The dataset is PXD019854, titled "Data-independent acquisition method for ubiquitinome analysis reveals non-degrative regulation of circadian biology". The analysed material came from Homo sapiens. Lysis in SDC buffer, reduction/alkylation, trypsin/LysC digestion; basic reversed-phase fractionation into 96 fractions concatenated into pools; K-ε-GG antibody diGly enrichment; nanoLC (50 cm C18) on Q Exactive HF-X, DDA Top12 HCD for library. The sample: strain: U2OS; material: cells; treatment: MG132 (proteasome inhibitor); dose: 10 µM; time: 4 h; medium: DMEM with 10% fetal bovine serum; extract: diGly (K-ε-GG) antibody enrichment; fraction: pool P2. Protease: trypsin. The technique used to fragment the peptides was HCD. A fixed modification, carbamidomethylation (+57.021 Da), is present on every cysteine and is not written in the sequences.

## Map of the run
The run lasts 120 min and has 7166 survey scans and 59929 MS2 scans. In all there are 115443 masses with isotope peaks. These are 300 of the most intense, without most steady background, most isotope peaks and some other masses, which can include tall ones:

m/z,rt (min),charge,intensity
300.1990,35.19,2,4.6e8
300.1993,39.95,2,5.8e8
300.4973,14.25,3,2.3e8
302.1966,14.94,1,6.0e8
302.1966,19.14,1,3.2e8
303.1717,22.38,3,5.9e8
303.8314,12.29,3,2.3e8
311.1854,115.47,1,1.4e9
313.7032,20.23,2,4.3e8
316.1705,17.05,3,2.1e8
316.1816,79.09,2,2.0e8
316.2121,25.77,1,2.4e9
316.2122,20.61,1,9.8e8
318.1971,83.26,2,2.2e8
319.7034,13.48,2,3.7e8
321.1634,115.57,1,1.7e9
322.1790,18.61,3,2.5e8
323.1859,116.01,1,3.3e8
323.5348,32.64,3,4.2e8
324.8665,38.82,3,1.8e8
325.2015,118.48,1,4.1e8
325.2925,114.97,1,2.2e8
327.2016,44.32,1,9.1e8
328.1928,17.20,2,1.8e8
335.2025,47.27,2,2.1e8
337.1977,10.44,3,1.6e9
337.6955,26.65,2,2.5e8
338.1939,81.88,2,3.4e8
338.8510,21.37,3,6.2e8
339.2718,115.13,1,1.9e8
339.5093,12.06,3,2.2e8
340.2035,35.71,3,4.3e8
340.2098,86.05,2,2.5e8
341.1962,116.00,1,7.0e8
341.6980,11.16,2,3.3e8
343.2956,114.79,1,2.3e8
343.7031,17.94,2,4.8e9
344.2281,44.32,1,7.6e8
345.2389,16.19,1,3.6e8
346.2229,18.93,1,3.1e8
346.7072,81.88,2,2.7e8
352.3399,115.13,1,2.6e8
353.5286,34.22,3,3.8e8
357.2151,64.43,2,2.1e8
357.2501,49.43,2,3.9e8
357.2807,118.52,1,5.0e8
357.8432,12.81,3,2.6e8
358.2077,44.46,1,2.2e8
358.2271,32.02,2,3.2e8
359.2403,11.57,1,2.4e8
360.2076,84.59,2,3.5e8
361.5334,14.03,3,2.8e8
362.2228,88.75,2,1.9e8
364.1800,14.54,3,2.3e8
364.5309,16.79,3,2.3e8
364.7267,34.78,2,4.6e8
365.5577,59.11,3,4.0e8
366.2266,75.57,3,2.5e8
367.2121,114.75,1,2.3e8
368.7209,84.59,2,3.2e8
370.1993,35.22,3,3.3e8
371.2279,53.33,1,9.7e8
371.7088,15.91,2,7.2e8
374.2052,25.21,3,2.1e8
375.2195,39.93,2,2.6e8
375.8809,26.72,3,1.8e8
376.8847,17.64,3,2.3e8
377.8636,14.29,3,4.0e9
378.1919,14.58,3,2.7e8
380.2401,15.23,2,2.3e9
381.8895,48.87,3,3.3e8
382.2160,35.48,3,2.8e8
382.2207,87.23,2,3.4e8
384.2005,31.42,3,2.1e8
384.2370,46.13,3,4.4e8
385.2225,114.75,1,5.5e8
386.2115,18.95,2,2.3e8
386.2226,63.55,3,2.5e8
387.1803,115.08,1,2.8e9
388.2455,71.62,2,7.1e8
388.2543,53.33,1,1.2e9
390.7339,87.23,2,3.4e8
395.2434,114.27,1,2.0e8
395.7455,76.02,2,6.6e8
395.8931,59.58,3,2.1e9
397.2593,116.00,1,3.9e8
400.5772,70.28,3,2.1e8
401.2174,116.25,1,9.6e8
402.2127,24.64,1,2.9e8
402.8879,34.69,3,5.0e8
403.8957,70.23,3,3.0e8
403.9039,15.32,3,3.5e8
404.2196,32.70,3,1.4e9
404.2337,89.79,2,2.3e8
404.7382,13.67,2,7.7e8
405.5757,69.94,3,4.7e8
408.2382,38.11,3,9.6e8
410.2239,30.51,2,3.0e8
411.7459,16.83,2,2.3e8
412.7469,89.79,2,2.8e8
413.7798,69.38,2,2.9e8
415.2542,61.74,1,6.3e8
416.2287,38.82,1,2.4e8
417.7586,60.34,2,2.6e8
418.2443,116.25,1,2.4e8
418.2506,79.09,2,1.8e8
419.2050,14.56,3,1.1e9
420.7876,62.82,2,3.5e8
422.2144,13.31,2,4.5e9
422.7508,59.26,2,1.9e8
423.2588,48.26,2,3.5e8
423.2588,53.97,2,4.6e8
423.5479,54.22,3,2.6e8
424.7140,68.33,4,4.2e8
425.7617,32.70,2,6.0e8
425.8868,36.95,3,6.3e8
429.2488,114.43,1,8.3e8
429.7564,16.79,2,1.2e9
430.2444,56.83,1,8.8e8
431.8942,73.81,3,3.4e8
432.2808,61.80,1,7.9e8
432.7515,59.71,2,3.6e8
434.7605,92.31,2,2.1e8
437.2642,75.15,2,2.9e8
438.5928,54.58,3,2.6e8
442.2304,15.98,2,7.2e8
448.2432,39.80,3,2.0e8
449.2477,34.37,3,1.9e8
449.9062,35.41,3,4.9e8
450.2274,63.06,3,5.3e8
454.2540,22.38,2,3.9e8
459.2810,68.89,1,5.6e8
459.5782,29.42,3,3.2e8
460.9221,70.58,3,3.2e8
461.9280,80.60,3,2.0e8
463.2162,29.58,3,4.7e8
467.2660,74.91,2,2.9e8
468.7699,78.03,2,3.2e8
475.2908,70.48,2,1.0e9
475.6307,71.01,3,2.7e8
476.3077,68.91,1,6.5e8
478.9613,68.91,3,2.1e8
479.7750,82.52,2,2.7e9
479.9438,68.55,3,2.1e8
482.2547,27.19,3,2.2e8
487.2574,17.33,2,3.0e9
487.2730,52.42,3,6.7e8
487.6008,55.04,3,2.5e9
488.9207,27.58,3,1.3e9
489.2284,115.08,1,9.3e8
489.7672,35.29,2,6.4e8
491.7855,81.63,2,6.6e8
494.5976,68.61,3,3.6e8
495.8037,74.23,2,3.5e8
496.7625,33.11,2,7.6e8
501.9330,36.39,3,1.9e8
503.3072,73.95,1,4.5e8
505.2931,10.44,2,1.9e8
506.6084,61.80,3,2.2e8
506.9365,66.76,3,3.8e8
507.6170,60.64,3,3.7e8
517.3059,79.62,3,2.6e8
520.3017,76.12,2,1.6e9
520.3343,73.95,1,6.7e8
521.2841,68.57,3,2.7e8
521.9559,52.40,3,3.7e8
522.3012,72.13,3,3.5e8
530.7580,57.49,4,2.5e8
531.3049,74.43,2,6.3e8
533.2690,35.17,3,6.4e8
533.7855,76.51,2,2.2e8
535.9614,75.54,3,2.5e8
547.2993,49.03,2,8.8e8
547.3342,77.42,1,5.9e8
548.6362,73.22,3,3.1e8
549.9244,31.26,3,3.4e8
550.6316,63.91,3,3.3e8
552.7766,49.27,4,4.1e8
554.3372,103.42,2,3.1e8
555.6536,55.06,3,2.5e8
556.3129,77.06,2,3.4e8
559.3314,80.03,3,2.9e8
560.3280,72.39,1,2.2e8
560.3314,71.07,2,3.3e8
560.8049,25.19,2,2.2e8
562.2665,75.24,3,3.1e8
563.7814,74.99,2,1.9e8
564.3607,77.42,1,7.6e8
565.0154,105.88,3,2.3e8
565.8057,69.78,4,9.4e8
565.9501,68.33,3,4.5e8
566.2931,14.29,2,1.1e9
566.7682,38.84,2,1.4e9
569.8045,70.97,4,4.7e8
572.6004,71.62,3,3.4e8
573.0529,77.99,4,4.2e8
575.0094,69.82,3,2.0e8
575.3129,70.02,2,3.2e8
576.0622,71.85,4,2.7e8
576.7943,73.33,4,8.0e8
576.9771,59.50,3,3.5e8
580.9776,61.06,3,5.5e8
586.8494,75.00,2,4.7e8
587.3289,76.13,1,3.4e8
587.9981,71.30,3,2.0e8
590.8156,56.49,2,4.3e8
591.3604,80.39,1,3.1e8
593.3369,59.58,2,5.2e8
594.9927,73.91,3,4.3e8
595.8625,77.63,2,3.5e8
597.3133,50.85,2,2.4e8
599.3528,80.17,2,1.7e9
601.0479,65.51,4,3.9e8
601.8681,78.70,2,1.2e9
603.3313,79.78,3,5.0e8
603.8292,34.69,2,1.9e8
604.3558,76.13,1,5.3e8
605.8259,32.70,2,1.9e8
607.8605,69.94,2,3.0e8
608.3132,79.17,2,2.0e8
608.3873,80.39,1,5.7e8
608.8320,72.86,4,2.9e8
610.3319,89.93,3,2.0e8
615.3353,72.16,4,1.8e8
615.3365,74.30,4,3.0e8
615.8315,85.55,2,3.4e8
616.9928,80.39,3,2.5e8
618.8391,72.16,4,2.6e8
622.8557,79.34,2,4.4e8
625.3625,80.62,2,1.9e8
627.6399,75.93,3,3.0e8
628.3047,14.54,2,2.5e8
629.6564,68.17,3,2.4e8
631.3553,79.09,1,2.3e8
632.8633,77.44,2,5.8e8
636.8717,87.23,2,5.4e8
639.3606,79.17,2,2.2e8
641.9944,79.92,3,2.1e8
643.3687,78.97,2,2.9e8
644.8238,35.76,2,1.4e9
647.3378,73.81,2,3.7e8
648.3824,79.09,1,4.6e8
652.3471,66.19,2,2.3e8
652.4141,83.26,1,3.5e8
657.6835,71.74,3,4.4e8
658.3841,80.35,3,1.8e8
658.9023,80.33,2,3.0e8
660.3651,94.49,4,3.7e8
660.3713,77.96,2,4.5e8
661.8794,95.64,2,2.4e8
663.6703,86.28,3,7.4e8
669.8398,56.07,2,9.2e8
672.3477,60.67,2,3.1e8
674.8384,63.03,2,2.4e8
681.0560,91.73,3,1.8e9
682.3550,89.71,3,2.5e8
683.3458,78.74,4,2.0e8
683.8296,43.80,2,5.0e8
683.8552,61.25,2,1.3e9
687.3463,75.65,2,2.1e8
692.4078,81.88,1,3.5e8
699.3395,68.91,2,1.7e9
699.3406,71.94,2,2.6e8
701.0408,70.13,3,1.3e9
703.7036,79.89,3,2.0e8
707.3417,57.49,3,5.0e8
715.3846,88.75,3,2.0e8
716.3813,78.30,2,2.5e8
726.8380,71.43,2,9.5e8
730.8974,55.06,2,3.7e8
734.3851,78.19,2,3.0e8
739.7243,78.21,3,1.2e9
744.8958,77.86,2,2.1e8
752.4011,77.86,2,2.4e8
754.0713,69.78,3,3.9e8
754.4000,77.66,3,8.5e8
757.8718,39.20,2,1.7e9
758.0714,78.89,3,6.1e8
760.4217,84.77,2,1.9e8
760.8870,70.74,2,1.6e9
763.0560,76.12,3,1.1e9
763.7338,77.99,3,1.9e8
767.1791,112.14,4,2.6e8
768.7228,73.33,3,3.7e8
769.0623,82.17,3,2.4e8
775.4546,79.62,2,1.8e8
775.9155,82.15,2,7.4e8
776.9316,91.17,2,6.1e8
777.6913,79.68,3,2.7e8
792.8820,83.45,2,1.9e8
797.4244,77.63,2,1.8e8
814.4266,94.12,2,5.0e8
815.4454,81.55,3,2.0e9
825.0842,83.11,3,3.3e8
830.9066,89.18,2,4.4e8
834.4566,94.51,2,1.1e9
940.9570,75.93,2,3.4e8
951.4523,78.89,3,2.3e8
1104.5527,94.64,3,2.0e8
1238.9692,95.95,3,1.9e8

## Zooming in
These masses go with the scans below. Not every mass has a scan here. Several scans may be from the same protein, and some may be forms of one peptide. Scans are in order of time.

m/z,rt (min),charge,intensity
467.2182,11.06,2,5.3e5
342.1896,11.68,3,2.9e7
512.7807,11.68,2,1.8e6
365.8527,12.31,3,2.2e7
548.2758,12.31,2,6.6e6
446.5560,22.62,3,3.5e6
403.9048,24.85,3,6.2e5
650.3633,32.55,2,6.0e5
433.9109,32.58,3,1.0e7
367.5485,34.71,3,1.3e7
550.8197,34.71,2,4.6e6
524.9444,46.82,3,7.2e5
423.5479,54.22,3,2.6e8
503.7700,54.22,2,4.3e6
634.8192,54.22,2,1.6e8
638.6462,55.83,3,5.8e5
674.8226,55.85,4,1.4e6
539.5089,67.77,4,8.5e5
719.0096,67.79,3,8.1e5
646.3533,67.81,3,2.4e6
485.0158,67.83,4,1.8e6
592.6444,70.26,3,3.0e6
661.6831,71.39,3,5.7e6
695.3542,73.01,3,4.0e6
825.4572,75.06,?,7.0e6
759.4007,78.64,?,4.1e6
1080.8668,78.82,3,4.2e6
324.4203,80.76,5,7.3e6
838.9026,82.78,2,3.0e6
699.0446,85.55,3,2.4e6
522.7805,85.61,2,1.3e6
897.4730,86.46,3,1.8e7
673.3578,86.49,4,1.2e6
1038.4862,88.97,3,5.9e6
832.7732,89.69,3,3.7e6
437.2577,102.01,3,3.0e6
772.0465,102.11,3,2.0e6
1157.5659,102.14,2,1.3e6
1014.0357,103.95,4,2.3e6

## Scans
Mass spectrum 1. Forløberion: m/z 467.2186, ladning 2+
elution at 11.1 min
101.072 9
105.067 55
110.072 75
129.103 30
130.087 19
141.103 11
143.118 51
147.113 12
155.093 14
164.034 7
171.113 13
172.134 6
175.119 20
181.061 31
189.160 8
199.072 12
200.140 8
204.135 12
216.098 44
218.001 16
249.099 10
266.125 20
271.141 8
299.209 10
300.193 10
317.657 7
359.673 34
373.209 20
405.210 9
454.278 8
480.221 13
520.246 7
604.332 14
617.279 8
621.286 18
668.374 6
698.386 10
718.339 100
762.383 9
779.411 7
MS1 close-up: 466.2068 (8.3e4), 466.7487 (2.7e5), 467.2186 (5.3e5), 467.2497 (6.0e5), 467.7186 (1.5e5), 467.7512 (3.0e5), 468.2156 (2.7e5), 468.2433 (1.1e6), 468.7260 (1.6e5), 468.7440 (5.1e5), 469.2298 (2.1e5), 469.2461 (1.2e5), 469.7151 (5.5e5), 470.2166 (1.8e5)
Rank 1: SQPSETER
How sure: moderate, 70%
Runners-up: anything else - very weak, 30%
Fragment matches:
  101.072 imm. Q
  175.119 y1
  199.072 b2-NH3
  216.098 b2
  359.673 y6++
  405.210 y3
  621.286 y5
  718.339 y6

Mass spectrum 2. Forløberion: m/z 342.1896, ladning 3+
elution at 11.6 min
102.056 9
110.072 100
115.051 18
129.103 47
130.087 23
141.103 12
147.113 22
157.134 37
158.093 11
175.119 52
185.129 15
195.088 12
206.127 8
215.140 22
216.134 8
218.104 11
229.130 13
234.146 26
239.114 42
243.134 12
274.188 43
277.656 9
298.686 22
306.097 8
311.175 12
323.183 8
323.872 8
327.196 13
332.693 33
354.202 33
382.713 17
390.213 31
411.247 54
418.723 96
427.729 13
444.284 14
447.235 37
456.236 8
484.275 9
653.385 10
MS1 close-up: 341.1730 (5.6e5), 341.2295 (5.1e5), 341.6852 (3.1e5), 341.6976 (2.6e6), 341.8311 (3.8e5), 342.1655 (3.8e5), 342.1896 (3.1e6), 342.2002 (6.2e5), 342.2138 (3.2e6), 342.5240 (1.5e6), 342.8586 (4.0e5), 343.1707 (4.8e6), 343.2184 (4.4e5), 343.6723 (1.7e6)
Rank 1: IEEK[GG]HVR
How sure: very strong, 99%
Fragment matches:
  102.056 imm. E
  110.072 imm. H
  158.093 y1-NH3
  175.119 y1
  206.127 y3++
  215.140 a2
  243.134 b2
  274.188 y2
  327.196 y4++
  382.713 y5-H2O++
  411.247 y3
  447.235 y6-H2O++
  456.236 y6++
  653.385 y4

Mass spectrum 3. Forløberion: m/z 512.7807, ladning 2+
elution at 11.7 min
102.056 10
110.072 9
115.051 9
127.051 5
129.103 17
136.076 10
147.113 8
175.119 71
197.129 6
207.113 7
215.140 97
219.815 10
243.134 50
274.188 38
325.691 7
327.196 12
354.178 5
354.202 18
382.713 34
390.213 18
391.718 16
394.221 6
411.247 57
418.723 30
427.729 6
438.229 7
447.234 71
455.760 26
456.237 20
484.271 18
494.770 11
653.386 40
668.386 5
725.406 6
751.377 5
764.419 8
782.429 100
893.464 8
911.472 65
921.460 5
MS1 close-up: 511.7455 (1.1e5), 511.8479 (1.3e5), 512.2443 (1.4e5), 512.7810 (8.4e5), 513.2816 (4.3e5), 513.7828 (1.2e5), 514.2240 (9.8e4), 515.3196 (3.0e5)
Same neutral mass as scan 2, in a different charge state and at about the same time. The peaks in common include that scan's b2, y1, y2, y3, y4, y4++ and y6++.
Rank 1: IEEK[GG]HVR
How sure: very strong, 99%
Fragment matches:
  102.056 imm. E
  110.072 imm. H
  175.119 y1
  215.140 a2
  243.134 b2
  274.188 y2
  327.196 y4++
  382.713 y5-H2O++
  391.718 y5++
  394.221 y3-NH3
  411.247 y3
  447.234 y6-H2O++
  456.237 y6++
  653.386 y4
  751.377 b5
  764.419 y5-H2O
  782.429 y5
  893.464 y6-H2O
  911.472 y6

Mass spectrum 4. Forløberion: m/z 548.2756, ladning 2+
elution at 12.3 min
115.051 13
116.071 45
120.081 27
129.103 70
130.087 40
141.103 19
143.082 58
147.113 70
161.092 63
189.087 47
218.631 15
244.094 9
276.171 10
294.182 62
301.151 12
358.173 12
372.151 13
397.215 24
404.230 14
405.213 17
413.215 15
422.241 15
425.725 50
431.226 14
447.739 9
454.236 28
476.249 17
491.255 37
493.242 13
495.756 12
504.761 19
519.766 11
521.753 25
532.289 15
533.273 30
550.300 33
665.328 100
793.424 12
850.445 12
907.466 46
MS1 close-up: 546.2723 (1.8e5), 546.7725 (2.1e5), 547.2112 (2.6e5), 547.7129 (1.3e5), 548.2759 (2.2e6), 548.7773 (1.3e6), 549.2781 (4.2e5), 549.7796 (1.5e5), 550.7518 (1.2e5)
Rank 1: STK[GG]DQQFK
How sure: very strong, 99%
Fragment matches:
  120.081 imm. F
  129.103 y1-H2O
  130.087 y1-NH3
  147.113 y1
  161.092 a2
  189.087 b2
  244.094 internal-DQ
  276.171 y2-H2O
  294.182 y2
  358.173 internal-K[GG]D
  372.151 internal-DQQ
  404.230 y3-H2O
  405.213 y3-NH3
  413.215 b3-H2O
  422.241 y3
  431.226 b3
  454.236 y6++
  495.756 y7-H2O++
  504.761 y7++
  532.289 y4-H2O
  533.273 y4-NH3
  550.300 y4
  665.328 y5
  907.466 y6

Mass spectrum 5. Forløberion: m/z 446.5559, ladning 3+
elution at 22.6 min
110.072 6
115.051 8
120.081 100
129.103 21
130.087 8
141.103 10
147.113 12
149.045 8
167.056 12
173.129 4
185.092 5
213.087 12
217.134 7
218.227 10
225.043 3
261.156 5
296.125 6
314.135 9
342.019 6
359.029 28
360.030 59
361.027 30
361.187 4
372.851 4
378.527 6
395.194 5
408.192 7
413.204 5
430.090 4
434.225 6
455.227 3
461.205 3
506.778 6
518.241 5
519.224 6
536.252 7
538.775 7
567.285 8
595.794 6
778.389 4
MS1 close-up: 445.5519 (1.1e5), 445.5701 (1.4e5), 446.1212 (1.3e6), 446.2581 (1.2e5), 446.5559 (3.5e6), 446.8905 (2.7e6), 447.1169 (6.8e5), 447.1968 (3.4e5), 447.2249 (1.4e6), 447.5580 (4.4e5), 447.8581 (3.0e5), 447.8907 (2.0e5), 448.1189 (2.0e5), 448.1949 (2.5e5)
Rank 1: FPDTVK[GG]QM[Oxidation]NK
How sure: very strong, 99%
Fragment matches:
  120.081 imm. F
  129.103 y1-H2O
  130.087 y1-NH3
  147.113 y1
  217.134 a2
  261.156 y2
  296.125 internal-PDT-H2O
  314.135 internal-PDT
  408.192 y3
  413.204 internal-PDTV
  461.205 b4
  518.241 y4-H2O
  519.224 y4-NH3
  536.252 y4
  595.794 y9++
  778.389 y5

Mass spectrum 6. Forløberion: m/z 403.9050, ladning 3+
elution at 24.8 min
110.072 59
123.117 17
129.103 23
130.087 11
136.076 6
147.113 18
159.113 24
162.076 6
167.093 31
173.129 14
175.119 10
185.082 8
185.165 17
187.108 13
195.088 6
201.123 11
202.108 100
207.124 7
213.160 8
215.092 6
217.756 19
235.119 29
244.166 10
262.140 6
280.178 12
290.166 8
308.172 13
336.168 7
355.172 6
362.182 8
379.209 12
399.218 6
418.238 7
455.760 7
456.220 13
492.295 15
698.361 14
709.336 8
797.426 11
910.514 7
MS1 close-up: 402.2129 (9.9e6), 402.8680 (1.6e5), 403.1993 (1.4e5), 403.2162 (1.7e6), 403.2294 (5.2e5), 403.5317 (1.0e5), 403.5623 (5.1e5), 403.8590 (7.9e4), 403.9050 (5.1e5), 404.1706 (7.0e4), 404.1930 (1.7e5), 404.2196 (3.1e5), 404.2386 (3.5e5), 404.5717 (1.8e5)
Rank 1: LSVLVK[GG]GHDK
How sure: very strong, 99%
Fragment matches:
  110.072 imm. H
  129.103 y1-H2O
  130.087 y1-NH3
  147.113 y1
  173.129 a2
  201.123 b2
  262.140 y2
  399.218 y6++
  455.760 y7++
  456.220 y4
  698.361 y5
  797.426 y6
  910.514 y7

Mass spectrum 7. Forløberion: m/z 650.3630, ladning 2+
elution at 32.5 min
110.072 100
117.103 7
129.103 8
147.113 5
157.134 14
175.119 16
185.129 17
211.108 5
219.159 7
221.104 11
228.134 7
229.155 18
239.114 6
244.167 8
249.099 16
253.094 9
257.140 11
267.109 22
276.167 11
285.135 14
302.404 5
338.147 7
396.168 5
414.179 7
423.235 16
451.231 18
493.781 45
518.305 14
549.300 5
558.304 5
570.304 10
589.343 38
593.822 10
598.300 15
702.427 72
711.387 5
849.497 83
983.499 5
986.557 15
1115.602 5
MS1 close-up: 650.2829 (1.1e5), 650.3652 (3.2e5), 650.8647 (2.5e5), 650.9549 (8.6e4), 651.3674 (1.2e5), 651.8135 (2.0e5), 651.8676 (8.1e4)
Rank 1: LAEHFLAK[GG]TR
How sure: very strong, 99%
Fragment matches:
  110.072 imm. H
  157.134 a2
  175.119 y1
  185.129 b2
  239.114 internal-EH-CO
  249.099 internal-EH-H2O
  257.140 internal-HF-CO
  267.109 internal-EH
  276.167 y2
  285.135 internal-HF
  338.147 internal-AEH
  396.168 internal-EHF-H2O
  414.179 internal-EHF
  423.235 a4
  451.231 b4
  493.781 y7++
  518.305 y3
  549.300 y8-H2O++
  558.304 y8++
  570.304 a5
  589.343 y4
  593.822 y9++
  598.300 b5
  702.427 y5
  711.387 b6
  849.497 y6
  986.557 y7
  1115.602 y8

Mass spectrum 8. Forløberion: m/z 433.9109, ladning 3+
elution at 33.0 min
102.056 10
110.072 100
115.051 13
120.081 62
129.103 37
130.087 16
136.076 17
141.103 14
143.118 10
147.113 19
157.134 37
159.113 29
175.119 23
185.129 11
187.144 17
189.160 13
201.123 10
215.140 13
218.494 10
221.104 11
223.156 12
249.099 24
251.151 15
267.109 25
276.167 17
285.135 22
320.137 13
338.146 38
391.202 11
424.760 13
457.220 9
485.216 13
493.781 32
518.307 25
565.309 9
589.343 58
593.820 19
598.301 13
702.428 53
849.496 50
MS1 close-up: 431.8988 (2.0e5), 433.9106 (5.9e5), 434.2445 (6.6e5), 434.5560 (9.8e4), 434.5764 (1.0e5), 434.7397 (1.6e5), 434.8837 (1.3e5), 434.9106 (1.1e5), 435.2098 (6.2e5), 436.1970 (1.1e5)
Same neutral mass as scan 7, in a different charge state and at about the same time. The peaks in common include that scan's y1, y2, y3, y4, y5, y6, y7++ and y9++.
Rank 1: LAEHFLAK[GG]TR
How sure: very strong, 99%
Fragment matches:
  102.056 imm. E
  110.072 imm. H
  120.081 imm. F
  157.134 a2
  175.119 y1
  185.129 b2
  249.099 internal-EH-H2O
  267.109 internal-EH
  276.167 y2
  285.135 internal-HF
  320.137 internal-AEH-H2O
  338.146 internal-AEH
  485.216 internal-AEHF
  493.781 y7++
  518.307 y3
  589.343 y4
  593.820 y9++
  598.301 b5
  702.428 y5
  849.496 y6

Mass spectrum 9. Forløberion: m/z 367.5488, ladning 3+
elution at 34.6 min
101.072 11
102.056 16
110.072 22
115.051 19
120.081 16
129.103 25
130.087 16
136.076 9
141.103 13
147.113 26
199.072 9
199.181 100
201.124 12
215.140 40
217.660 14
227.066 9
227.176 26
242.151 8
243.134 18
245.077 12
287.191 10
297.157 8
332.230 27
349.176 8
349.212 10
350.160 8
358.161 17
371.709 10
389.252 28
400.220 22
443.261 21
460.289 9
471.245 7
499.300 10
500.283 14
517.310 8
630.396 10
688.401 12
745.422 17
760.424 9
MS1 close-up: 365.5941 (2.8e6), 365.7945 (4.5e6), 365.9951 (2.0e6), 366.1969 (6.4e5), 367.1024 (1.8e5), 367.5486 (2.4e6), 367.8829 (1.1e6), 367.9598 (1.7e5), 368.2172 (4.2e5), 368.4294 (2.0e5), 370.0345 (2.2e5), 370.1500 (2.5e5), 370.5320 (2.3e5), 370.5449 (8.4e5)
Rank 1: LLEDLQK[GG]K
How sure: very strong, 99%
Fragment matches:
  101.072 imm. Q
  102.056 imm. E
  129.103 y1-H2O
  130.087 y1-NH3
  147.113 y1
  199.181 a2
  227.176 b2
  358.161 internal-LED
  389.252 y2
  471.245 b4
  499.300 y3-H2O
  500.283 y3-NH3
  517.310 y3
  630.396 y4
  745.422 y5

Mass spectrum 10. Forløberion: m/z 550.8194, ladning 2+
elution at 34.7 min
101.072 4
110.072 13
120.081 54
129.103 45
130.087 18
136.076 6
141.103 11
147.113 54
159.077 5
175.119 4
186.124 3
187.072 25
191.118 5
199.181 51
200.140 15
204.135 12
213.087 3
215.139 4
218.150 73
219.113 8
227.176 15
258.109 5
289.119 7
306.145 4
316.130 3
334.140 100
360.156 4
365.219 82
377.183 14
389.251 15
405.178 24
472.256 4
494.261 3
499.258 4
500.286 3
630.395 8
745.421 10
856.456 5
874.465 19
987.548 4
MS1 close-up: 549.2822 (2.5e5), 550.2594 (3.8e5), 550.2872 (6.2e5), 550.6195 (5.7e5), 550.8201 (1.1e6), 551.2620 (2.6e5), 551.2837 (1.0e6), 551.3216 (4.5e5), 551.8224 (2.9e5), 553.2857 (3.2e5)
The same neutral mass as scan 9, at another charge and at about the same time. The peaks in common include scan 9's b2, y1, y2, y4 and y5.
Rank 1: LLEDLQK[GG]K
How sure: very strong, 99%
Fragment matches:
  101.072 imm. Q
  129.103 y1-H2O
  130.087 y1-NH3
  147.113 y1
  199.181 a2
  227.176 b2
  389.251 y2
  500.286 y3-NH3
  630.395 y4
  745.421 y5
  856.456 y6-H2O
  874.465 y6
  987.548 y7

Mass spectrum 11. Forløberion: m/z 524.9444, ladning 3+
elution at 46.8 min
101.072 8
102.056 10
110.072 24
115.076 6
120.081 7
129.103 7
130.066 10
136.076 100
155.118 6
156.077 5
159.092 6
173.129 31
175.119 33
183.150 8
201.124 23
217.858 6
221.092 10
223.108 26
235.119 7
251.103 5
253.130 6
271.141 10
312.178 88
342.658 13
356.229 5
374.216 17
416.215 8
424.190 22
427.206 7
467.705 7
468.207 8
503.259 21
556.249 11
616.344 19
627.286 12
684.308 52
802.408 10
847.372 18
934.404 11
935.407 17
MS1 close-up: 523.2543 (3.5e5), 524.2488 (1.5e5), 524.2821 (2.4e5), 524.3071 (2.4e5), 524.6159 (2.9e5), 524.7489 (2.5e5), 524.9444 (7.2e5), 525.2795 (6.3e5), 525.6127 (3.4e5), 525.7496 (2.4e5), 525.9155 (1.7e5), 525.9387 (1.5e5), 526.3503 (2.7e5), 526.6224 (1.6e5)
Rank 1: LK[GG]WTQGELEAQR
How sure: very strong, 99%
Fragment matches:
  101.072 imm. Q
  102.056 imm. E
  159.092 imm. W
  175.119 y1
  356.229 b2
  374.216 y3
  503.259 y4
  616.344 y5
  802.408 y7

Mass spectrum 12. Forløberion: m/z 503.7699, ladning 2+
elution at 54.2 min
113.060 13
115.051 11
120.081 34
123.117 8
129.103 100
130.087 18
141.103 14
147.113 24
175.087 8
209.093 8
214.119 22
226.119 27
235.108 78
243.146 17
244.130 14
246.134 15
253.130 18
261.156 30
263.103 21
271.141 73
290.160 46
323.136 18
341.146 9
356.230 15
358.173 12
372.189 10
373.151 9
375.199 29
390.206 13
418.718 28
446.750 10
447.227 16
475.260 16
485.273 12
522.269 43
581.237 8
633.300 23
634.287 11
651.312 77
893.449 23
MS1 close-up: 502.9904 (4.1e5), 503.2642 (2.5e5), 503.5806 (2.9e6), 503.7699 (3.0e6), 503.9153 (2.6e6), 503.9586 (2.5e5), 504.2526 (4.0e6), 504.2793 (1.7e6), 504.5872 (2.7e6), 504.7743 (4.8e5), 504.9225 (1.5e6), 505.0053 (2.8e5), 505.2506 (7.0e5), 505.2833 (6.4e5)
Rank 1: LK[GG]EFNNK
How sure: very strong, 99%
Fragment matches:
  120.081 imm. F
  129.103 y1-H2O
  130.087 y1-NH3
  147.113 y1
  243.146 y2-H2O
  244.130 y2-NH3
  261.156 y2
  356.230 b2
  358.173 y3-NH3
  375.199 y3
  447.227 y6++
  485.273 b3
  522.269 y4
  633.300 y5-H2O
  634.287 y5-NH3
  651.312 y5
  893.449 y6

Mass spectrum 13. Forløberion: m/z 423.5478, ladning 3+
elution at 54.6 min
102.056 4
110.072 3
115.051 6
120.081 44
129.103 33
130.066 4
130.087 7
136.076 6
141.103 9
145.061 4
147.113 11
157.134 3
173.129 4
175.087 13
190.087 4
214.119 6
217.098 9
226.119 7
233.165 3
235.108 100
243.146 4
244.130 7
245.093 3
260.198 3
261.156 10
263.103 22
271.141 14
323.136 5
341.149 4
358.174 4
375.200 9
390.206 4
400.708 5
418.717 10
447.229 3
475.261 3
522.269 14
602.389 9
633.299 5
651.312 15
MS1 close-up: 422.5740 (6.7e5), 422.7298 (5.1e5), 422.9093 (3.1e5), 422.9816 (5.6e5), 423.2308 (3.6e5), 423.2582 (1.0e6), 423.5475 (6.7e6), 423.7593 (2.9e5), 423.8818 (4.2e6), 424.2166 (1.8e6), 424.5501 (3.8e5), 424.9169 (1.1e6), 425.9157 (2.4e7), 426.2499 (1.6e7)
Compared with scan 12, the neutral mass is about 262.10 Da heavier. The two peak together, so the shorter may have broken off the longer in the ion source. The peaks in common include scan 12's y1, y2, y3, y4, y5 and y6++.
Rank 1: DFLK[GG]EFNNK
How sure: very strong, 99%
Fragment matches:
  102.056 imm. E
  120.081 imm. F
  129.103 y1-H2O
  130.087 y1-NH3
  147.113 y1
  235.108 a2
  243.146 y2-H2O
  244.130 y2-NH3
  245.093 b2-H2O
  261.156 y2
  263.103 b2
  358.174 b3-H2O
  375.200 y3
  447.229 y6++
  522.269 y4
  633.299 y5-H2O
  651.312 y5

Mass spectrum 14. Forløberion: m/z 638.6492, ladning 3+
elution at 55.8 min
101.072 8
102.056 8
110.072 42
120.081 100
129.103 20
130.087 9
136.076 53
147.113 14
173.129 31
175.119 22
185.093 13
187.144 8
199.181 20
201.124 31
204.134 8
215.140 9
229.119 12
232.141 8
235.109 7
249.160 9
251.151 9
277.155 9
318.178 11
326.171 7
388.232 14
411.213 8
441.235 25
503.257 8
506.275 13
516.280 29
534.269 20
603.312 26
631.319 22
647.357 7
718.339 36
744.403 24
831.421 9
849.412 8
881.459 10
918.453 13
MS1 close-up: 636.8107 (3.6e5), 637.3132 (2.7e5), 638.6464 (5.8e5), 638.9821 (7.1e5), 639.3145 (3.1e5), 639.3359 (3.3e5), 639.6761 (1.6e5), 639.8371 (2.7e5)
Rank 1: LSK[GG]NEYFSLDSPTNGK
How sure: very strong, 99%
Fragment matches:
  102.056 imm. E
  120.081 imm. F
  129.103 y1-H2O
  130.087 y1-NH3
  136.076 imm. Y
  147.113 y1
  173.129 a2
  185.093 internal-SP
  201.124 b2
  204.134 y2
  229.119 internal-LD
  235.109 internal-FS
  318.178 y3
  516.280 y5
  603.312 y6
  718.339 y7
  831.421 y8
  849.412 b6
  918.453 y9

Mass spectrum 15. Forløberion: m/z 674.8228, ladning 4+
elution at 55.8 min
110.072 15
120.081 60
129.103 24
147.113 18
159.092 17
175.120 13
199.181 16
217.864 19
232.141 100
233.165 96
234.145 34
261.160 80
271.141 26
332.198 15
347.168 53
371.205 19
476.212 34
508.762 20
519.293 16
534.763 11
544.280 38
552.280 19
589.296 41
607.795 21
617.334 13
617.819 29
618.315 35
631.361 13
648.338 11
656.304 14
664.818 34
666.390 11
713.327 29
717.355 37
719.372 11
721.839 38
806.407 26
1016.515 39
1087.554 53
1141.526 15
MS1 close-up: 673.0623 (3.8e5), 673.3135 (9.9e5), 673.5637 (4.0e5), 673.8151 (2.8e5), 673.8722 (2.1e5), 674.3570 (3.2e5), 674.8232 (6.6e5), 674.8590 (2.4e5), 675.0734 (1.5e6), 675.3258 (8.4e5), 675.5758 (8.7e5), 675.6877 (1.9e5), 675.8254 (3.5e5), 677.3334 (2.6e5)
Rank 1: IK[GG]ETHFDTQNNISTM[Oxidation]SAEWVSK
How sure: strong, 90%
Fragment matches:
  110.072 imm. H
  120.081 imm. F
  129.103 y1-H2O
  147.113 y1
  159.092 imm. W
  234.145 y2
  519.293 y4
  534.763 b8-H2O++
  607.795 b9++
  648.338 y5
  656.304 b10-NH3++
  664.818 b10++
  713.327 b11-NH3++
  719.372 y6
  721.839 b11++
  806.407 y7
  1141.526 y10

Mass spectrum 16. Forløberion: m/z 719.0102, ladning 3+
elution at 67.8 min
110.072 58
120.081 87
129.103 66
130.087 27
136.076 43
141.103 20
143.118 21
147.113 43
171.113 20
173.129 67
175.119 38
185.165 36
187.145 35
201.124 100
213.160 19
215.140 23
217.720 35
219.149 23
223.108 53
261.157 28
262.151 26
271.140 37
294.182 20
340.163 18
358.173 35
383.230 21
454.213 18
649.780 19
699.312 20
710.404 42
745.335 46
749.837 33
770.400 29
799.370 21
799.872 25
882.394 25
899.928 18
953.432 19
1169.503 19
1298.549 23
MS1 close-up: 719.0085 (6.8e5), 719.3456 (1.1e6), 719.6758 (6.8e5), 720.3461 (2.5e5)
Rank 1: DK[GG]SLVTVETDAHGSFCFK
How sure: very strong, 99%
Fragment matches:
  110.072 imm. H
  120.081 imm. F
  129.103 y1-H2O
  130.087 y1-NH3
  147.113 y1
  173.129 internal-SL-CO
  185.165 internal-LV-CO
  201.124 internal-SL
  213.160 internal-LV
  223.108 b3++
  294.182 y2
  340.163 b2-H2O
  358.173 b2
  454.213 y3
  649.780 y11++
  699.312 y12++
  745.335 y6
  749.837 y13++
  799.370 y14++
  799.872 y14++ isotope
  882.394 y7
  953.432 y8
  1169.503 y10
  1298.549 y11

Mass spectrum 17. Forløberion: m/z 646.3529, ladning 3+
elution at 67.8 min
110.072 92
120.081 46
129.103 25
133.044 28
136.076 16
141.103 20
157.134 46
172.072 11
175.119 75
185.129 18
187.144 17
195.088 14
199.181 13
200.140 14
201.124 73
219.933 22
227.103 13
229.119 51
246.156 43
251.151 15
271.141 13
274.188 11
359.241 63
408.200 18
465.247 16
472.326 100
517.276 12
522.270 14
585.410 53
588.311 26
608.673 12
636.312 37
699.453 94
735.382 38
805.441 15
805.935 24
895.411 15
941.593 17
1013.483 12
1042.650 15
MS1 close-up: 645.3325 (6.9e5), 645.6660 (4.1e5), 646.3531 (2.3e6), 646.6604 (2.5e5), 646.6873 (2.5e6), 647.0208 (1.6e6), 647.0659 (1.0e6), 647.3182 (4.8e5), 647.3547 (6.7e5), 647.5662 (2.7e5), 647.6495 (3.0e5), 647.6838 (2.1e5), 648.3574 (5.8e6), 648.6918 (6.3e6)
Rank 1: DLVHGNVCTK[GG]NLLLAR
How sure: very strong, 99%
Fragment matches:
  110.072 imm. H
  133.044 imm. C(cam)
  157.134 internal-LA-CO
  172.072 internal-GN
  175.119 y1
  185.129 internal-LA
  195.088 internal-HG
  201.124 a2
  229.119 b2
  246.156 y2
  271.141 internal-GNV
  359.241 y3
  408.200 internal-VHGN
  465.247 b4
  472.326 y4
  522.270 b5
  585.410 y5
  636.312 b6
  699.453 y6
  735.382 b7
  805.441 y13++
  895.411 b8
  941.593 y7

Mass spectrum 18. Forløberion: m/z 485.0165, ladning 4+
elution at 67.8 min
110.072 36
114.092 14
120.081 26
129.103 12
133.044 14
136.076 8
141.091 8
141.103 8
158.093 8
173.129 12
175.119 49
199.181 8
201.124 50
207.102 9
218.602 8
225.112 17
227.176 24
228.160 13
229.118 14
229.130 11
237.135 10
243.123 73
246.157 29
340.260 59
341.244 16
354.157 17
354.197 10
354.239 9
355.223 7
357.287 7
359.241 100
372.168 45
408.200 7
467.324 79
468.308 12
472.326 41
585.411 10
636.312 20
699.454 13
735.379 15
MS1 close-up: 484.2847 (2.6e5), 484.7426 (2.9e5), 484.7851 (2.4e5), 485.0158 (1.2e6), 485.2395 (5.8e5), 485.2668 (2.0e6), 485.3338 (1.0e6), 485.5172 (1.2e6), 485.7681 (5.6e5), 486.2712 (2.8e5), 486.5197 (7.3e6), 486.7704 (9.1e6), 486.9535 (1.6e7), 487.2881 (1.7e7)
The same neutral mass as scan 17, at another charge and at about the same time. Shared peaks include scan 17's b6, b7, y1, y2, y3, y4, y5 and y6.
Rank 1: DLVHGNVCTK[GG]NLLLAR
How sure: very strong, 99%
Fragment matches:
  110.072 imm. H
  133.044 imm. C(cam)
  158.093 y1-NH3
  175.119 y1
  199.181 internal-LL-CO
  201.124 a2
  227.176 internal-LL
  229.118 b2
  229.130 y2-NH3
  237.135 internal-VH
  246.157 y2
  340.260 internal-LLL
  359.241 y3
  408.200 internal-VHGN
  472.326 y4
  585.411 y5
  636.312 b6
  699.454 y6
  735.379 b7

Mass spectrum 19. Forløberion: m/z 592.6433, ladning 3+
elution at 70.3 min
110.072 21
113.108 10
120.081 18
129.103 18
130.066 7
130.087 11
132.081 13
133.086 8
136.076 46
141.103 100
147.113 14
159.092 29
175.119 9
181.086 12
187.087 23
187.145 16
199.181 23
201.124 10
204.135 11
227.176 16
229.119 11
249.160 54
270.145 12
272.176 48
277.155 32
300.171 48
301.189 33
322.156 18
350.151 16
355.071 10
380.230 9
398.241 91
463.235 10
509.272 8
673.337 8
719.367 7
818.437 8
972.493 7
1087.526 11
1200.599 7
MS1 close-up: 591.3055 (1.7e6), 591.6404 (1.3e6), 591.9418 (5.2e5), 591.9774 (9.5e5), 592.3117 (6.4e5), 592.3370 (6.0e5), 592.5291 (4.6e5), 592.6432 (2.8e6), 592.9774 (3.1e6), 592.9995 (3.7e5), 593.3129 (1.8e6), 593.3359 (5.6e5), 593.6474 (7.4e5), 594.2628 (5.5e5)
Rank 1: IWYLLDGK[GG]M[Oxidation]QPPGK
How sure: very strong, 99%
Fragment matches:
  129.103 y1-H2O
  130.087 y1-NH3
  136.076 imm. Y
  147.113 y1
  159.092 imm. W
  199.181 internal-LL-CO
  201.124 internal-LD-CO
  204.135 y2
  227.176 internal-LL
  229.119 internal-LD
  249.160 internal-YL-CO
  272.176 a2
  277.155 internal-YL
  300.171 b2
  301.189 y3
  322.156 internal-WY-CO
  350.151 internal-WY
  380.230 y4-H2O
  398.241 y4
  463.235 b3
  509.272 y5-NH3
  673.337 y6
  972.493 y8
  1087.526 y9
  1200.599 y10

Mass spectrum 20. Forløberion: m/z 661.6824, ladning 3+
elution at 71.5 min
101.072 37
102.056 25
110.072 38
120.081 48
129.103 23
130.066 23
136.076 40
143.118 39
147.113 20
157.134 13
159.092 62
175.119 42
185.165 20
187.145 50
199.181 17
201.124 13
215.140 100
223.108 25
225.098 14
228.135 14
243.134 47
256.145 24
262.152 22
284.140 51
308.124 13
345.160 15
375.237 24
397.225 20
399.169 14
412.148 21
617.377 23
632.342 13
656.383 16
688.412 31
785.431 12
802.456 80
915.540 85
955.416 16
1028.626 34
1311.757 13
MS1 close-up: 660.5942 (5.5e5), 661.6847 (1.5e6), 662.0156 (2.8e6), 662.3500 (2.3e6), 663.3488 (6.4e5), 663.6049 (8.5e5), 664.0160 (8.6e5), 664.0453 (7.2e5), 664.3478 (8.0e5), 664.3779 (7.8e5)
Rank 1: LEQGEDPWIINAK[GG]ISR
How sure: very strong, 99%
Fragment matches:
  101.072 imm. Q
  102.056 imm. E
  159.092 imm. W
  175.119 y1
  201.124 internal-IS
  215.140 a2
  228.135 internal-IN
  243.134 b2
  256.145 internal-PW-CO
  262.152 y2
  284.140 internal-PW
  375.237 y3
  397.225 internal-PWI
  399.169 internal-DPW
  617.377 y4
  656.383 y10++
  688.412 y5
  785.431 y6-NH3
  802.456 y6
  915.540 y7
  955.416 b8
  1028.626 y8
  1311.757 y10

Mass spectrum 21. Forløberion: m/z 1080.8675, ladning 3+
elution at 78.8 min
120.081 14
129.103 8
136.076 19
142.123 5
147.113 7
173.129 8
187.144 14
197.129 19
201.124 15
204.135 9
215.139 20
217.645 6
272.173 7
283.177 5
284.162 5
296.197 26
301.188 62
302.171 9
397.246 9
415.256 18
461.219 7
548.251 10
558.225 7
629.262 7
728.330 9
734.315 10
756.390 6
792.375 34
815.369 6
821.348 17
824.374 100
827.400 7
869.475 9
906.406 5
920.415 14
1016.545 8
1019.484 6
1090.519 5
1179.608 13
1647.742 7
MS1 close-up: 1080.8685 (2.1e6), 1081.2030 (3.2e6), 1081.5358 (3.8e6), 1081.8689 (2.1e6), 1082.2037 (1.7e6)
Rank 1: ITVTPSSK[GG]ELLFYPPSM[Oxidation]EAVVSGESCPGK
How sure: strong, 90%
Fragment matches:
  120.081 imm. F
  129.103 y1-H2O
  136.076 imm. Y
  147.113 y1
  173.129 internal-TV-CO
  187.144 a2
  197.129 b2-H2O
  201.124 internal-TV
  204.135 y2
  215.139 b2
  283.177 y3-H2O
  284.162 y3-NH3
  296.197 b3-H2O
  301.188 y3
  302.171 internal-TVT
  397.246 b4-H2O
  415.256 b4
  461.219 y4
  548.251 y5
  558.225 internal-PPSM[Oxidation]E
  629.262 internal-PPSM[Oxidation]EA
  734.315 y7
  756.390 internal-PSSK[GG]EL
  792.375 y16-CH4SO++
  815.369 y16-H2O++
  821.348 y8
  824.374 y16++
  920.415 y9
  1019.484 y10
  1090.519 y11
  1647.742 y16

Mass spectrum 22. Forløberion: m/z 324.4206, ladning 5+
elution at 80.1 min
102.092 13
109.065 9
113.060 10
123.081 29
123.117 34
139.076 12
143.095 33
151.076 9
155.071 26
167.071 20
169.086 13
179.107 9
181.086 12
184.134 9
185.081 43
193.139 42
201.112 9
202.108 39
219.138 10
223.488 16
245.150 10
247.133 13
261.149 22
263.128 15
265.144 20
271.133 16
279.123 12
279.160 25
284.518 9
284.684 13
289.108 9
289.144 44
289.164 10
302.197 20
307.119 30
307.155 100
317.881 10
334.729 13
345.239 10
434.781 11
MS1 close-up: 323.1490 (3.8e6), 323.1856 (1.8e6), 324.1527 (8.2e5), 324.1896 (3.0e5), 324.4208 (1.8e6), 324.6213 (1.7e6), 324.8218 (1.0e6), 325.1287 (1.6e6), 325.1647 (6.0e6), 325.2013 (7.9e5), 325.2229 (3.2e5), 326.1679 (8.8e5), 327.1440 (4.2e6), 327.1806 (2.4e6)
Rank 1: no peptide assigned

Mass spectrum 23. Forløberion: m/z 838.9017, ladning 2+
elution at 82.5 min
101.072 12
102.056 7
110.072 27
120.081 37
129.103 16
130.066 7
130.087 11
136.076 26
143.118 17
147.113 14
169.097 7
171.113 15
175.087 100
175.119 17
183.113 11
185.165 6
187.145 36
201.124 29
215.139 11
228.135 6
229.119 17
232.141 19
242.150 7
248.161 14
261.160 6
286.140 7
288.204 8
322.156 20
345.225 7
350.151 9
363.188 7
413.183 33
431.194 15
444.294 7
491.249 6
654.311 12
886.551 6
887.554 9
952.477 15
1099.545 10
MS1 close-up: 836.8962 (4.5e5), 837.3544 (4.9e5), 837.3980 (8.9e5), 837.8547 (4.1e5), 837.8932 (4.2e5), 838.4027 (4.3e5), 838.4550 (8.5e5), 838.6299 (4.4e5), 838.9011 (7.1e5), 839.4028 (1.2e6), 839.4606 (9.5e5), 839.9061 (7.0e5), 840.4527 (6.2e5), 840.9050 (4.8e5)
Rank 1: no confident match

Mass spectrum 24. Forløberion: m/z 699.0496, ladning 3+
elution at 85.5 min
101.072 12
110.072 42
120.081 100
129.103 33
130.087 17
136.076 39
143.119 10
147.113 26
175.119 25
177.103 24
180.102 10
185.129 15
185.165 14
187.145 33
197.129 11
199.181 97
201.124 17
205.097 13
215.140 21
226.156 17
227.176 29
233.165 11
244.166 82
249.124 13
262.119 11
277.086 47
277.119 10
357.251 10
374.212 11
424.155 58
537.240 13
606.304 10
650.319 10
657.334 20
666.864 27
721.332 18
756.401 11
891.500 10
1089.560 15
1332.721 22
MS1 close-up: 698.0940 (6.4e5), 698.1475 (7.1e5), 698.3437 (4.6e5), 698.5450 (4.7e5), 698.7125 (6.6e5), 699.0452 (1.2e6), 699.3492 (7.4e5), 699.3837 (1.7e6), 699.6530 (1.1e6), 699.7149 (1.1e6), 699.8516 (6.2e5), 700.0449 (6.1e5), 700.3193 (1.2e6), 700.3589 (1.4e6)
Rank 1: LIM[Oxidation]EFLPSGSLK[GG]EYLPK
How sure: strong, 90%
Fragment matches:
  120.081 imm. F
  129.103 y1-H2O
  130.087 y1-NH3
  136.076 imm. Y
  147.113 y1
  199.181 a2
  201.124 internal-SL
  226.156 y2-H2O
  227.176 b2
  244.166 y2
  249.124 internal-EF-CO
  277.086 internal-M[Oxidation]E
  277.119 internal-EF
  357.251 y3
  374.212 b3
  424.155 internal-M[Oxidation]EF
  537.240 internal-IM[Oxidation]EF
  650.319 b5
  666.864 y11++
  891.500 y6
  1332.721 y11

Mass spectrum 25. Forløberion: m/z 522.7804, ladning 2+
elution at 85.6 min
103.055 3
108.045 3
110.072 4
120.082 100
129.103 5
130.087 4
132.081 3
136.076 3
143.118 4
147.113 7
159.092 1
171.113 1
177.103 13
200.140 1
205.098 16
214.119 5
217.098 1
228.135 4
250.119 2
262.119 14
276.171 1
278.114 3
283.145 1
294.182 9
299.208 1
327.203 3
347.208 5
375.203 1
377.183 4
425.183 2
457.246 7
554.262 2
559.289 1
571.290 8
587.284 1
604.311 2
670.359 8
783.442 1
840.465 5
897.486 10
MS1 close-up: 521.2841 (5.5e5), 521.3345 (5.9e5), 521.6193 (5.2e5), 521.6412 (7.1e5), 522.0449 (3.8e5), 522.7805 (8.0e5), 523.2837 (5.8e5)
Rank 1: FGGLVNYFK
How sure: very strong, 99%
Fragment matches:
  120.082 imm. F
  129.103 y1-H2O
  130.087 y1-NH3
  136.076 imm. Y
  143.118 internal-GL-CO
  147.113 y1
  171.113 internal-GL
  177.103 a2
  205.098 b2
  214.119 internal-VN
  228.135 internal-GGL
  250.119 internal-NY-CO
  262.119 b3
  276.171 y2-H2O
  278.114 internal-NY
  294.182 y2
  327.203 internal-LVN
  347.208 a4
  375.203 b4
  377.183 internal-VNY
  425.183 internal-NYF
  457.246 y3
  554.262 y4-NH3
  571.290 y4
  670.359 y5
  783.442 y6
  840.465 y7
  897.486 y8

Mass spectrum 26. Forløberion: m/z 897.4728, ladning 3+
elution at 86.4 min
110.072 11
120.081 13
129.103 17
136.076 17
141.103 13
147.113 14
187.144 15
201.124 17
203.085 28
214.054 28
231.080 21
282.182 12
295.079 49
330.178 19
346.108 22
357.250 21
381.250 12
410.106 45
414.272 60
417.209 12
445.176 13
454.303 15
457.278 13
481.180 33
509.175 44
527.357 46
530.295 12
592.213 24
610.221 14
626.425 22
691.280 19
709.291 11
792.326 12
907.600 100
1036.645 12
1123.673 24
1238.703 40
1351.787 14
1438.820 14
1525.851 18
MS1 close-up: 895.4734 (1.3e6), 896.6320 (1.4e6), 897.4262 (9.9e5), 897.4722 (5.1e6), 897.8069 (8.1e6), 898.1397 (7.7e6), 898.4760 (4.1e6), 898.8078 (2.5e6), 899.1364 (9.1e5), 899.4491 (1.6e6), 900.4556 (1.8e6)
Rank 1: M[Oxidation]M[Oxidation]DVTVTIK[GG]SSIDSEPALVLGPLK
How sure: very strong, 99%
Fragment matches:
  129.103 y1-H2O
  147.113 y1
  201.124 internal-VT
  231.080 b2-CH4SO
  282.182 internal-PAL
  295.079 b2
  330.178 internal-K[GG]S
  346.108 b3-CH4SO
  357.250 y3
  381.250 internal-PALV
  410.106 b3
  414.272 y4
  417.209 internal-K[GG]SS
  445.176 b4-CH4SO
  454.303 y9++
  457.278 internal-TIK[GG]
  481.180 a4
  509.175 b4
  527.357 y5
  530.295 internal-IK[GG]SS
  592.213 b5-H2O
  610.221 b5
  626.425 y6
  691.280 b6-H2O
  709.291 b6
  792.326 b7-H2O
  907.600 y9
  1036.645 y10
  1123.673 y11
  1238.703 y12
  1351.787 y13
  1438.820 y14
  1525.851 y15

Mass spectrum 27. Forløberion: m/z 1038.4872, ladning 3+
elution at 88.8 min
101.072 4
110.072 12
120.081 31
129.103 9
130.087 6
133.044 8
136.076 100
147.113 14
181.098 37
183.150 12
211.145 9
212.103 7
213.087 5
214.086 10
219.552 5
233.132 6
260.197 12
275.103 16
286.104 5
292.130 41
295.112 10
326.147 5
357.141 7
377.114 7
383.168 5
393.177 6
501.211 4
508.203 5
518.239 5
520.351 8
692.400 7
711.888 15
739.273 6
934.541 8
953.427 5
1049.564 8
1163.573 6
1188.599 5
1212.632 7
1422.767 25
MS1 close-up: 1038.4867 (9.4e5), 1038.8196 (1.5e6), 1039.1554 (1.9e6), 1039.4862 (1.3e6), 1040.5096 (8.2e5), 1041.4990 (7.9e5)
Rank 1: YQTDCAPNNGYFM[Oxidation]IPLYDK[GG]GDFILK
How sure: very strong, 99%
Fragment matches:
  101.072 imm. Q
  120.081 imm. F
  129.103 y1-H2O
  130.087 y1-NH3
  133.044 imm. C(cam)
  136.076 imm. Y
  147.113 y1
  183.150 internal-IP-CO
  211.145 internal-IP
  212.103 internal-PN
  260.197 y2
  275.103 b2-NH3
  292.130 b2
  295.112 internal-FM[Oxidation]
  326.147 internal-PNN
  377.114 internal-TDC
  383.168 internal-PNNG
  393.177 b3
  508.203 b4
  520.351 y4
  692.400 y6
  711.888 y11++
  739.273 b6
  934.541 y7
  1049.564 y8
  1212.632 y9
  1422.767 y11

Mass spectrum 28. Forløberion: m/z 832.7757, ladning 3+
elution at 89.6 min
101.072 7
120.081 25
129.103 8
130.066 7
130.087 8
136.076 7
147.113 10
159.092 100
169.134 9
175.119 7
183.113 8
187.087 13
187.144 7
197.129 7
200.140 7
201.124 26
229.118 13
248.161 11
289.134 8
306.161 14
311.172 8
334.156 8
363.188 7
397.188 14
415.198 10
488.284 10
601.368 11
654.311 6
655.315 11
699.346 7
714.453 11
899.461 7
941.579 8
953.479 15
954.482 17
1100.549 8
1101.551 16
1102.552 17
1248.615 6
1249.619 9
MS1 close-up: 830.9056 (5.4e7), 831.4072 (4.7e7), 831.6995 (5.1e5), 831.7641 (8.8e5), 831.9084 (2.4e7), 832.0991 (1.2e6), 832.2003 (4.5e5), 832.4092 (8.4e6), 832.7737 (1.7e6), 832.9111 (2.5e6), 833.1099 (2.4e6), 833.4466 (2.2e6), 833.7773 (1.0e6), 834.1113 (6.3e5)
Rank 1: K[GG]DQNVLSPVNCWNLLLNQVK
How sure: strong, 90%
Fragment matches:
  101.072 imm. Q
  129.103 y1-H2O
  130.087 y1-NH3
  147.113 y1
  159.092 imm. W
  311.172 internal-PVN
  488.284 y4
  601.368 y5
  699.346 b5
  714.453 y6
  899.461 b7
  941.579 y8

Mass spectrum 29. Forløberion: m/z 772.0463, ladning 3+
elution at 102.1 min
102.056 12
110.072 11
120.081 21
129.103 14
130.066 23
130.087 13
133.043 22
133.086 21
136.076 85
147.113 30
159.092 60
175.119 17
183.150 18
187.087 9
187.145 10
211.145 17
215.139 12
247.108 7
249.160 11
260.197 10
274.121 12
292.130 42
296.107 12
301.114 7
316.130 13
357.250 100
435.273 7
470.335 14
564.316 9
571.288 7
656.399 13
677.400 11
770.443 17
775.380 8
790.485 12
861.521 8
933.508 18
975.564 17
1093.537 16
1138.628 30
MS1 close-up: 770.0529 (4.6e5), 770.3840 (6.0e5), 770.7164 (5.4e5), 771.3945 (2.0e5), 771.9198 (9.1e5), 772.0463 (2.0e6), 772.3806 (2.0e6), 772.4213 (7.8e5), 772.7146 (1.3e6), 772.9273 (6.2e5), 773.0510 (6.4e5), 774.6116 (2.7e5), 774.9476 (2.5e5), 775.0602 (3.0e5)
Rank 1: WSFGTTLWEICYNGEIPLK
How sure: very strong, 99%
Fragment matches:
  102.056 imm. E
  120.081 imm. F
  129.103 y1-H2O
  130.087 y1-NH3
  133.043 imm. C(cam)
  136.076 imm. Y
  147.113 y1
  159.092 imm. W
  183.150 internal-IP-CO
  187.145 internal-TL-CO
  211.145 internal-IP
  215.139 internal-TL
  260.197 y2
  274.121 b2
  292.130 internal-SFG
  301.114 internal-NGE
  316.130 internal-WE
  357.250 y3
  470.335 y4
  656.399 y6
  770.443 y7
  775.380 b7-H2O
  933.508 y8
  1093.537 y9

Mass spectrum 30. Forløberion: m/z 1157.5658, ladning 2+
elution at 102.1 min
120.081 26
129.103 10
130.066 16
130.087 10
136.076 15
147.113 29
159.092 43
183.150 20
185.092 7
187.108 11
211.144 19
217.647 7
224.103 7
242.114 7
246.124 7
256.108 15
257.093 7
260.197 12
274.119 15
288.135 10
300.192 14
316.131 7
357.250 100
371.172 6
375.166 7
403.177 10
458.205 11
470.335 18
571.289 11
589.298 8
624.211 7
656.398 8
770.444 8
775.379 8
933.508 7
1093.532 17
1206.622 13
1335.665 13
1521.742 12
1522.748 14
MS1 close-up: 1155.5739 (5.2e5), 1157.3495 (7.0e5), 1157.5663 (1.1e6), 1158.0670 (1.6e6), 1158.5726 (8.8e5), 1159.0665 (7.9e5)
The same neutral mass as scan 29, in a different charge state and at about the same time. Recurring here: that scan's y1, y2, y3, y4, y6, y7, y8 and y9.
Rank 1: WSFGTTLWEICYNGEIPLK
How sure: very strong, 99%
Fragment matches:
  120.081 imm. F
  129.103 y1-H2O
  130.087 y1-NH3
  136.076 imm. Y
  147.113 y1
  159.092 imm. W
  183.150 internal-IP-CO
  211.144 internal-IP
  246.124 a2
  256.108 b2-H2O
  260.197 y2
  274.119 b2
  288.135 internal-WE-CO
  316.131 internal-WE
  357.250 y3
  403.177 b3-H2O
  470.335 y4
  656.398 y6
  770.444 y7
  775.379 b7-H2O
  933.508 y8
  1093.532 y9
  1206.622 y10
  1335.665 y11
  1521.742 y12
  1522.748 y12 isotope

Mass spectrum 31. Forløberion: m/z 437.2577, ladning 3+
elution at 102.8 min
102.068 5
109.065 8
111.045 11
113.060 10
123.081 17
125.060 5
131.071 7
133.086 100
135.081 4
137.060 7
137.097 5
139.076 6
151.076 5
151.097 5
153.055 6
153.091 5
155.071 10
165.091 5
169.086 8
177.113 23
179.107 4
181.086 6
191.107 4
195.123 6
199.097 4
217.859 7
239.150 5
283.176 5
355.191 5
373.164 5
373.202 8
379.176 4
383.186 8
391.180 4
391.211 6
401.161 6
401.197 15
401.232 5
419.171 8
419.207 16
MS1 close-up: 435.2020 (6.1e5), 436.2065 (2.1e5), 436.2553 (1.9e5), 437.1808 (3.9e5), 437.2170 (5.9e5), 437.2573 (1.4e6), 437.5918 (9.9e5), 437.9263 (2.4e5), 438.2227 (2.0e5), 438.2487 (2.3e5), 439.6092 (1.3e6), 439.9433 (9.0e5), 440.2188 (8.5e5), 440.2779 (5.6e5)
Rank 1: no peptide assigned

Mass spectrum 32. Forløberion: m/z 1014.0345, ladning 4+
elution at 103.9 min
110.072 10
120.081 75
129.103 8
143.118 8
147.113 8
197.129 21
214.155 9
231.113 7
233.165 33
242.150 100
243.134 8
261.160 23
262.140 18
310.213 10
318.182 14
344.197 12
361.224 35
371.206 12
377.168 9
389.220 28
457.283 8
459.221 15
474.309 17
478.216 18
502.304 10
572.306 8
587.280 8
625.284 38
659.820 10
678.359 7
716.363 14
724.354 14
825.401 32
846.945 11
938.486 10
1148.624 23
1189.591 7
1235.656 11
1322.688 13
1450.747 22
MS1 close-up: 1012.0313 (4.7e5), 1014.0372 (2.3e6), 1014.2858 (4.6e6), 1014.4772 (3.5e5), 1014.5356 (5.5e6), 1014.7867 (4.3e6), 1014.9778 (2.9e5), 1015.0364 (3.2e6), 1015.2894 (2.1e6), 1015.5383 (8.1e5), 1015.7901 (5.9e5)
Rank 1: AGLFLEGQIHPELEGVEIVISEK[GG]GASSPLITVFTDDK
How sure: strong, 90%
Fragment matches:
  110.072 imm. H
  120.081 imm. F
  129.103 y1-H2O
  147.113 y1
  214.155 a3
  233.165 internal-LF-CO
  242.150 b3
  243.134 internal-LE
  261.160 internal-LF
  262.140 y2
  318.182 internal-GLF
  361.224 a4
  371.206 b4-H2O
  377.168 y3
  389.220 b4
  459.221 internal-SEK[GG]
  474.309 a5
  478.216 y4
  502.304 b5
  572.306 internal-ISEK[GG]
  625.284 y5
  724.354 y6
  825.401 y7
  846.945 y15++
  938.486 y8
  1148.624 y10
  1235.656 y11
  1322.688 y12
  1450.747 y14

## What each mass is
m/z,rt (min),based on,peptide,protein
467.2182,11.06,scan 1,SQPSETER (uncertain),"ITGA3, if the peptide is right"
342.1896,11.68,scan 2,IEEK[GG]HVR,SRGAP2C (or a close relative)
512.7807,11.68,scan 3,IEEK[GG]HVR,SRGAP2C (or a close relative)
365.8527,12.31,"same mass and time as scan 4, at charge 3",STK[GG]DQQFK,SRGAP2C (or a close relative)
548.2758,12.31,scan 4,STK[GG]DQQFK,SRGAP2C (or a close relative)
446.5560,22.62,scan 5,FPDTVK[GG]QM[Oxidation]NK,NOMO1 (or a close relative)
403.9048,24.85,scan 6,LSVLVK[GG]GHDK,MRPS10
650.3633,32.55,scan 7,LAEHFLAK[GG]TR,SRGAP2C
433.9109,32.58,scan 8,LAEHFLAK[GG]TR,SRGAP2C
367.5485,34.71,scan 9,LLEDLQK[GG]K,DHX36
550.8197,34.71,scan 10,LLEDLQK[GG]K,DHX36
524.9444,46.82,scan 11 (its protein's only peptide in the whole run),LK[GG]WTQGELEAQR,DZIP1L (rests on one peptide)
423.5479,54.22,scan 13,DFLK[GG]EFNNK,JAK1
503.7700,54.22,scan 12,LK[GG]EFNNK,JAK1
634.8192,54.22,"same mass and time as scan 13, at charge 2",DFLK[GG]EFNNK,JAK1
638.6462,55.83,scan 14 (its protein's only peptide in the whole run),LSK[GG]NEYFSLDSPTNGK,PCDHA11 (rests on one peptide)
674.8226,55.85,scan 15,IK[GG]ETHFDTQNNISTM[Oxidation]SAEWVSK,DHX36
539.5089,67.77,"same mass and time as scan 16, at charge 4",DK[GG]SLVTVETDAHGSFCFK,NOMO1 (or a close relative)
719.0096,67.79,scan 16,DK[GG]SLVTVETDAHGSFCFK,NOMO1 (or a close relative)
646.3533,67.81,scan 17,DLVHGNVCTK[GG]NLLLAR,JAK1
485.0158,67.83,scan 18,DLVHGNVCTK[GG]NLLLAR,JAK1
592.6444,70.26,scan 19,IWYLLDGK[GG]M[Oxidation]QPPGK,MRPL13
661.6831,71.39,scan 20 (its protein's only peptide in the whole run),LEQGEDPWIINAK[GG]ISR,ZNF26 (rests on one peptide)
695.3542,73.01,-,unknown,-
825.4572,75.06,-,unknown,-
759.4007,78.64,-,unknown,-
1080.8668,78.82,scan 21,ITVTPSSK[GG]ELLFYPPSM[Oxidation]EAVVSGESCPGK,NOMO1 (or a close relative)
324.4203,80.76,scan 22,unknown,-
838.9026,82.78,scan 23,unknown,-
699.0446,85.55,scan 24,LIM[Oxidation]EFLPSGSLK[GG]EYLPK,JAK1
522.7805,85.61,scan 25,FGGLVNYFK,SNAP29
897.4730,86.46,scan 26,M[Oxidation]M[Oxidation]DVTVTIK[GG]SSIDSEPALVLGPLK,NOMO1 (or a close relative)
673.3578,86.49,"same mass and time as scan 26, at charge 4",M[Oxidation]M[Oxidation]DVTVTIK[GG]SSIDSEPALVLGPLK,NOMO1 (or a close relative)
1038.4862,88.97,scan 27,YQTDCAPNNGYFM[Oxidation]IPLYDK[GG]GDFILK,NOMO1 (or a close relative)
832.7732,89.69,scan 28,K[GG]DQNVLSPVNCWNLLLNQVK,SRGAP2C (or a close relative)
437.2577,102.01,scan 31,unknown,-
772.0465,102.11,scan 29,WSFGTTLWEICYNGEIPLK,JAK1
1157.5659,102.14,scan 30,WSFGTTLWEICYNGEIPLK,JAK1
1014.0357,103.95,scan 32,AGLFLEGQIHPELEGVEIVISEK[GG]GASSPLITVFTDDK,NOMO1 (or a close relative)

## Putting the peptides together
- Scans 2, 3, 4, 7, 8 and 28: 4 peptides of SLIT-ROBO Rho GTPase-activating protein 2C (SRGAP2C, P0DJJ0). These scans cover residues 70-107 and 215-221 of its 459 residues. 3 of the peptides could also come from a close relative.
- Scans 5, 16, 21, 26, 27 and 32: 6 peptides of BOS complex subunit NOMO1 (NOMO1, Q15155). These scans cover residues 67-91, 419-428, 439-456, 677-700, 763-791 and 799-835 of its 1222 residues. Each could also come from a close relative.
- Scans 9, 10 and 15: 2 peptides of ATP-dependent DNA/RNA helicase DHX36 (DHX36, Q9H2U1). These scans cover residues 184-191 and 572-593 of its 1008 residues.
- Scans 12, 13, 17, 18, 24, 29 and 30: 5 peptides of Tyrosine-protein kinase JAK1 (JAK1, P23458). These scans cover residues 246-254, 709-724, 777-795 and 954-970 of its 1154 residues.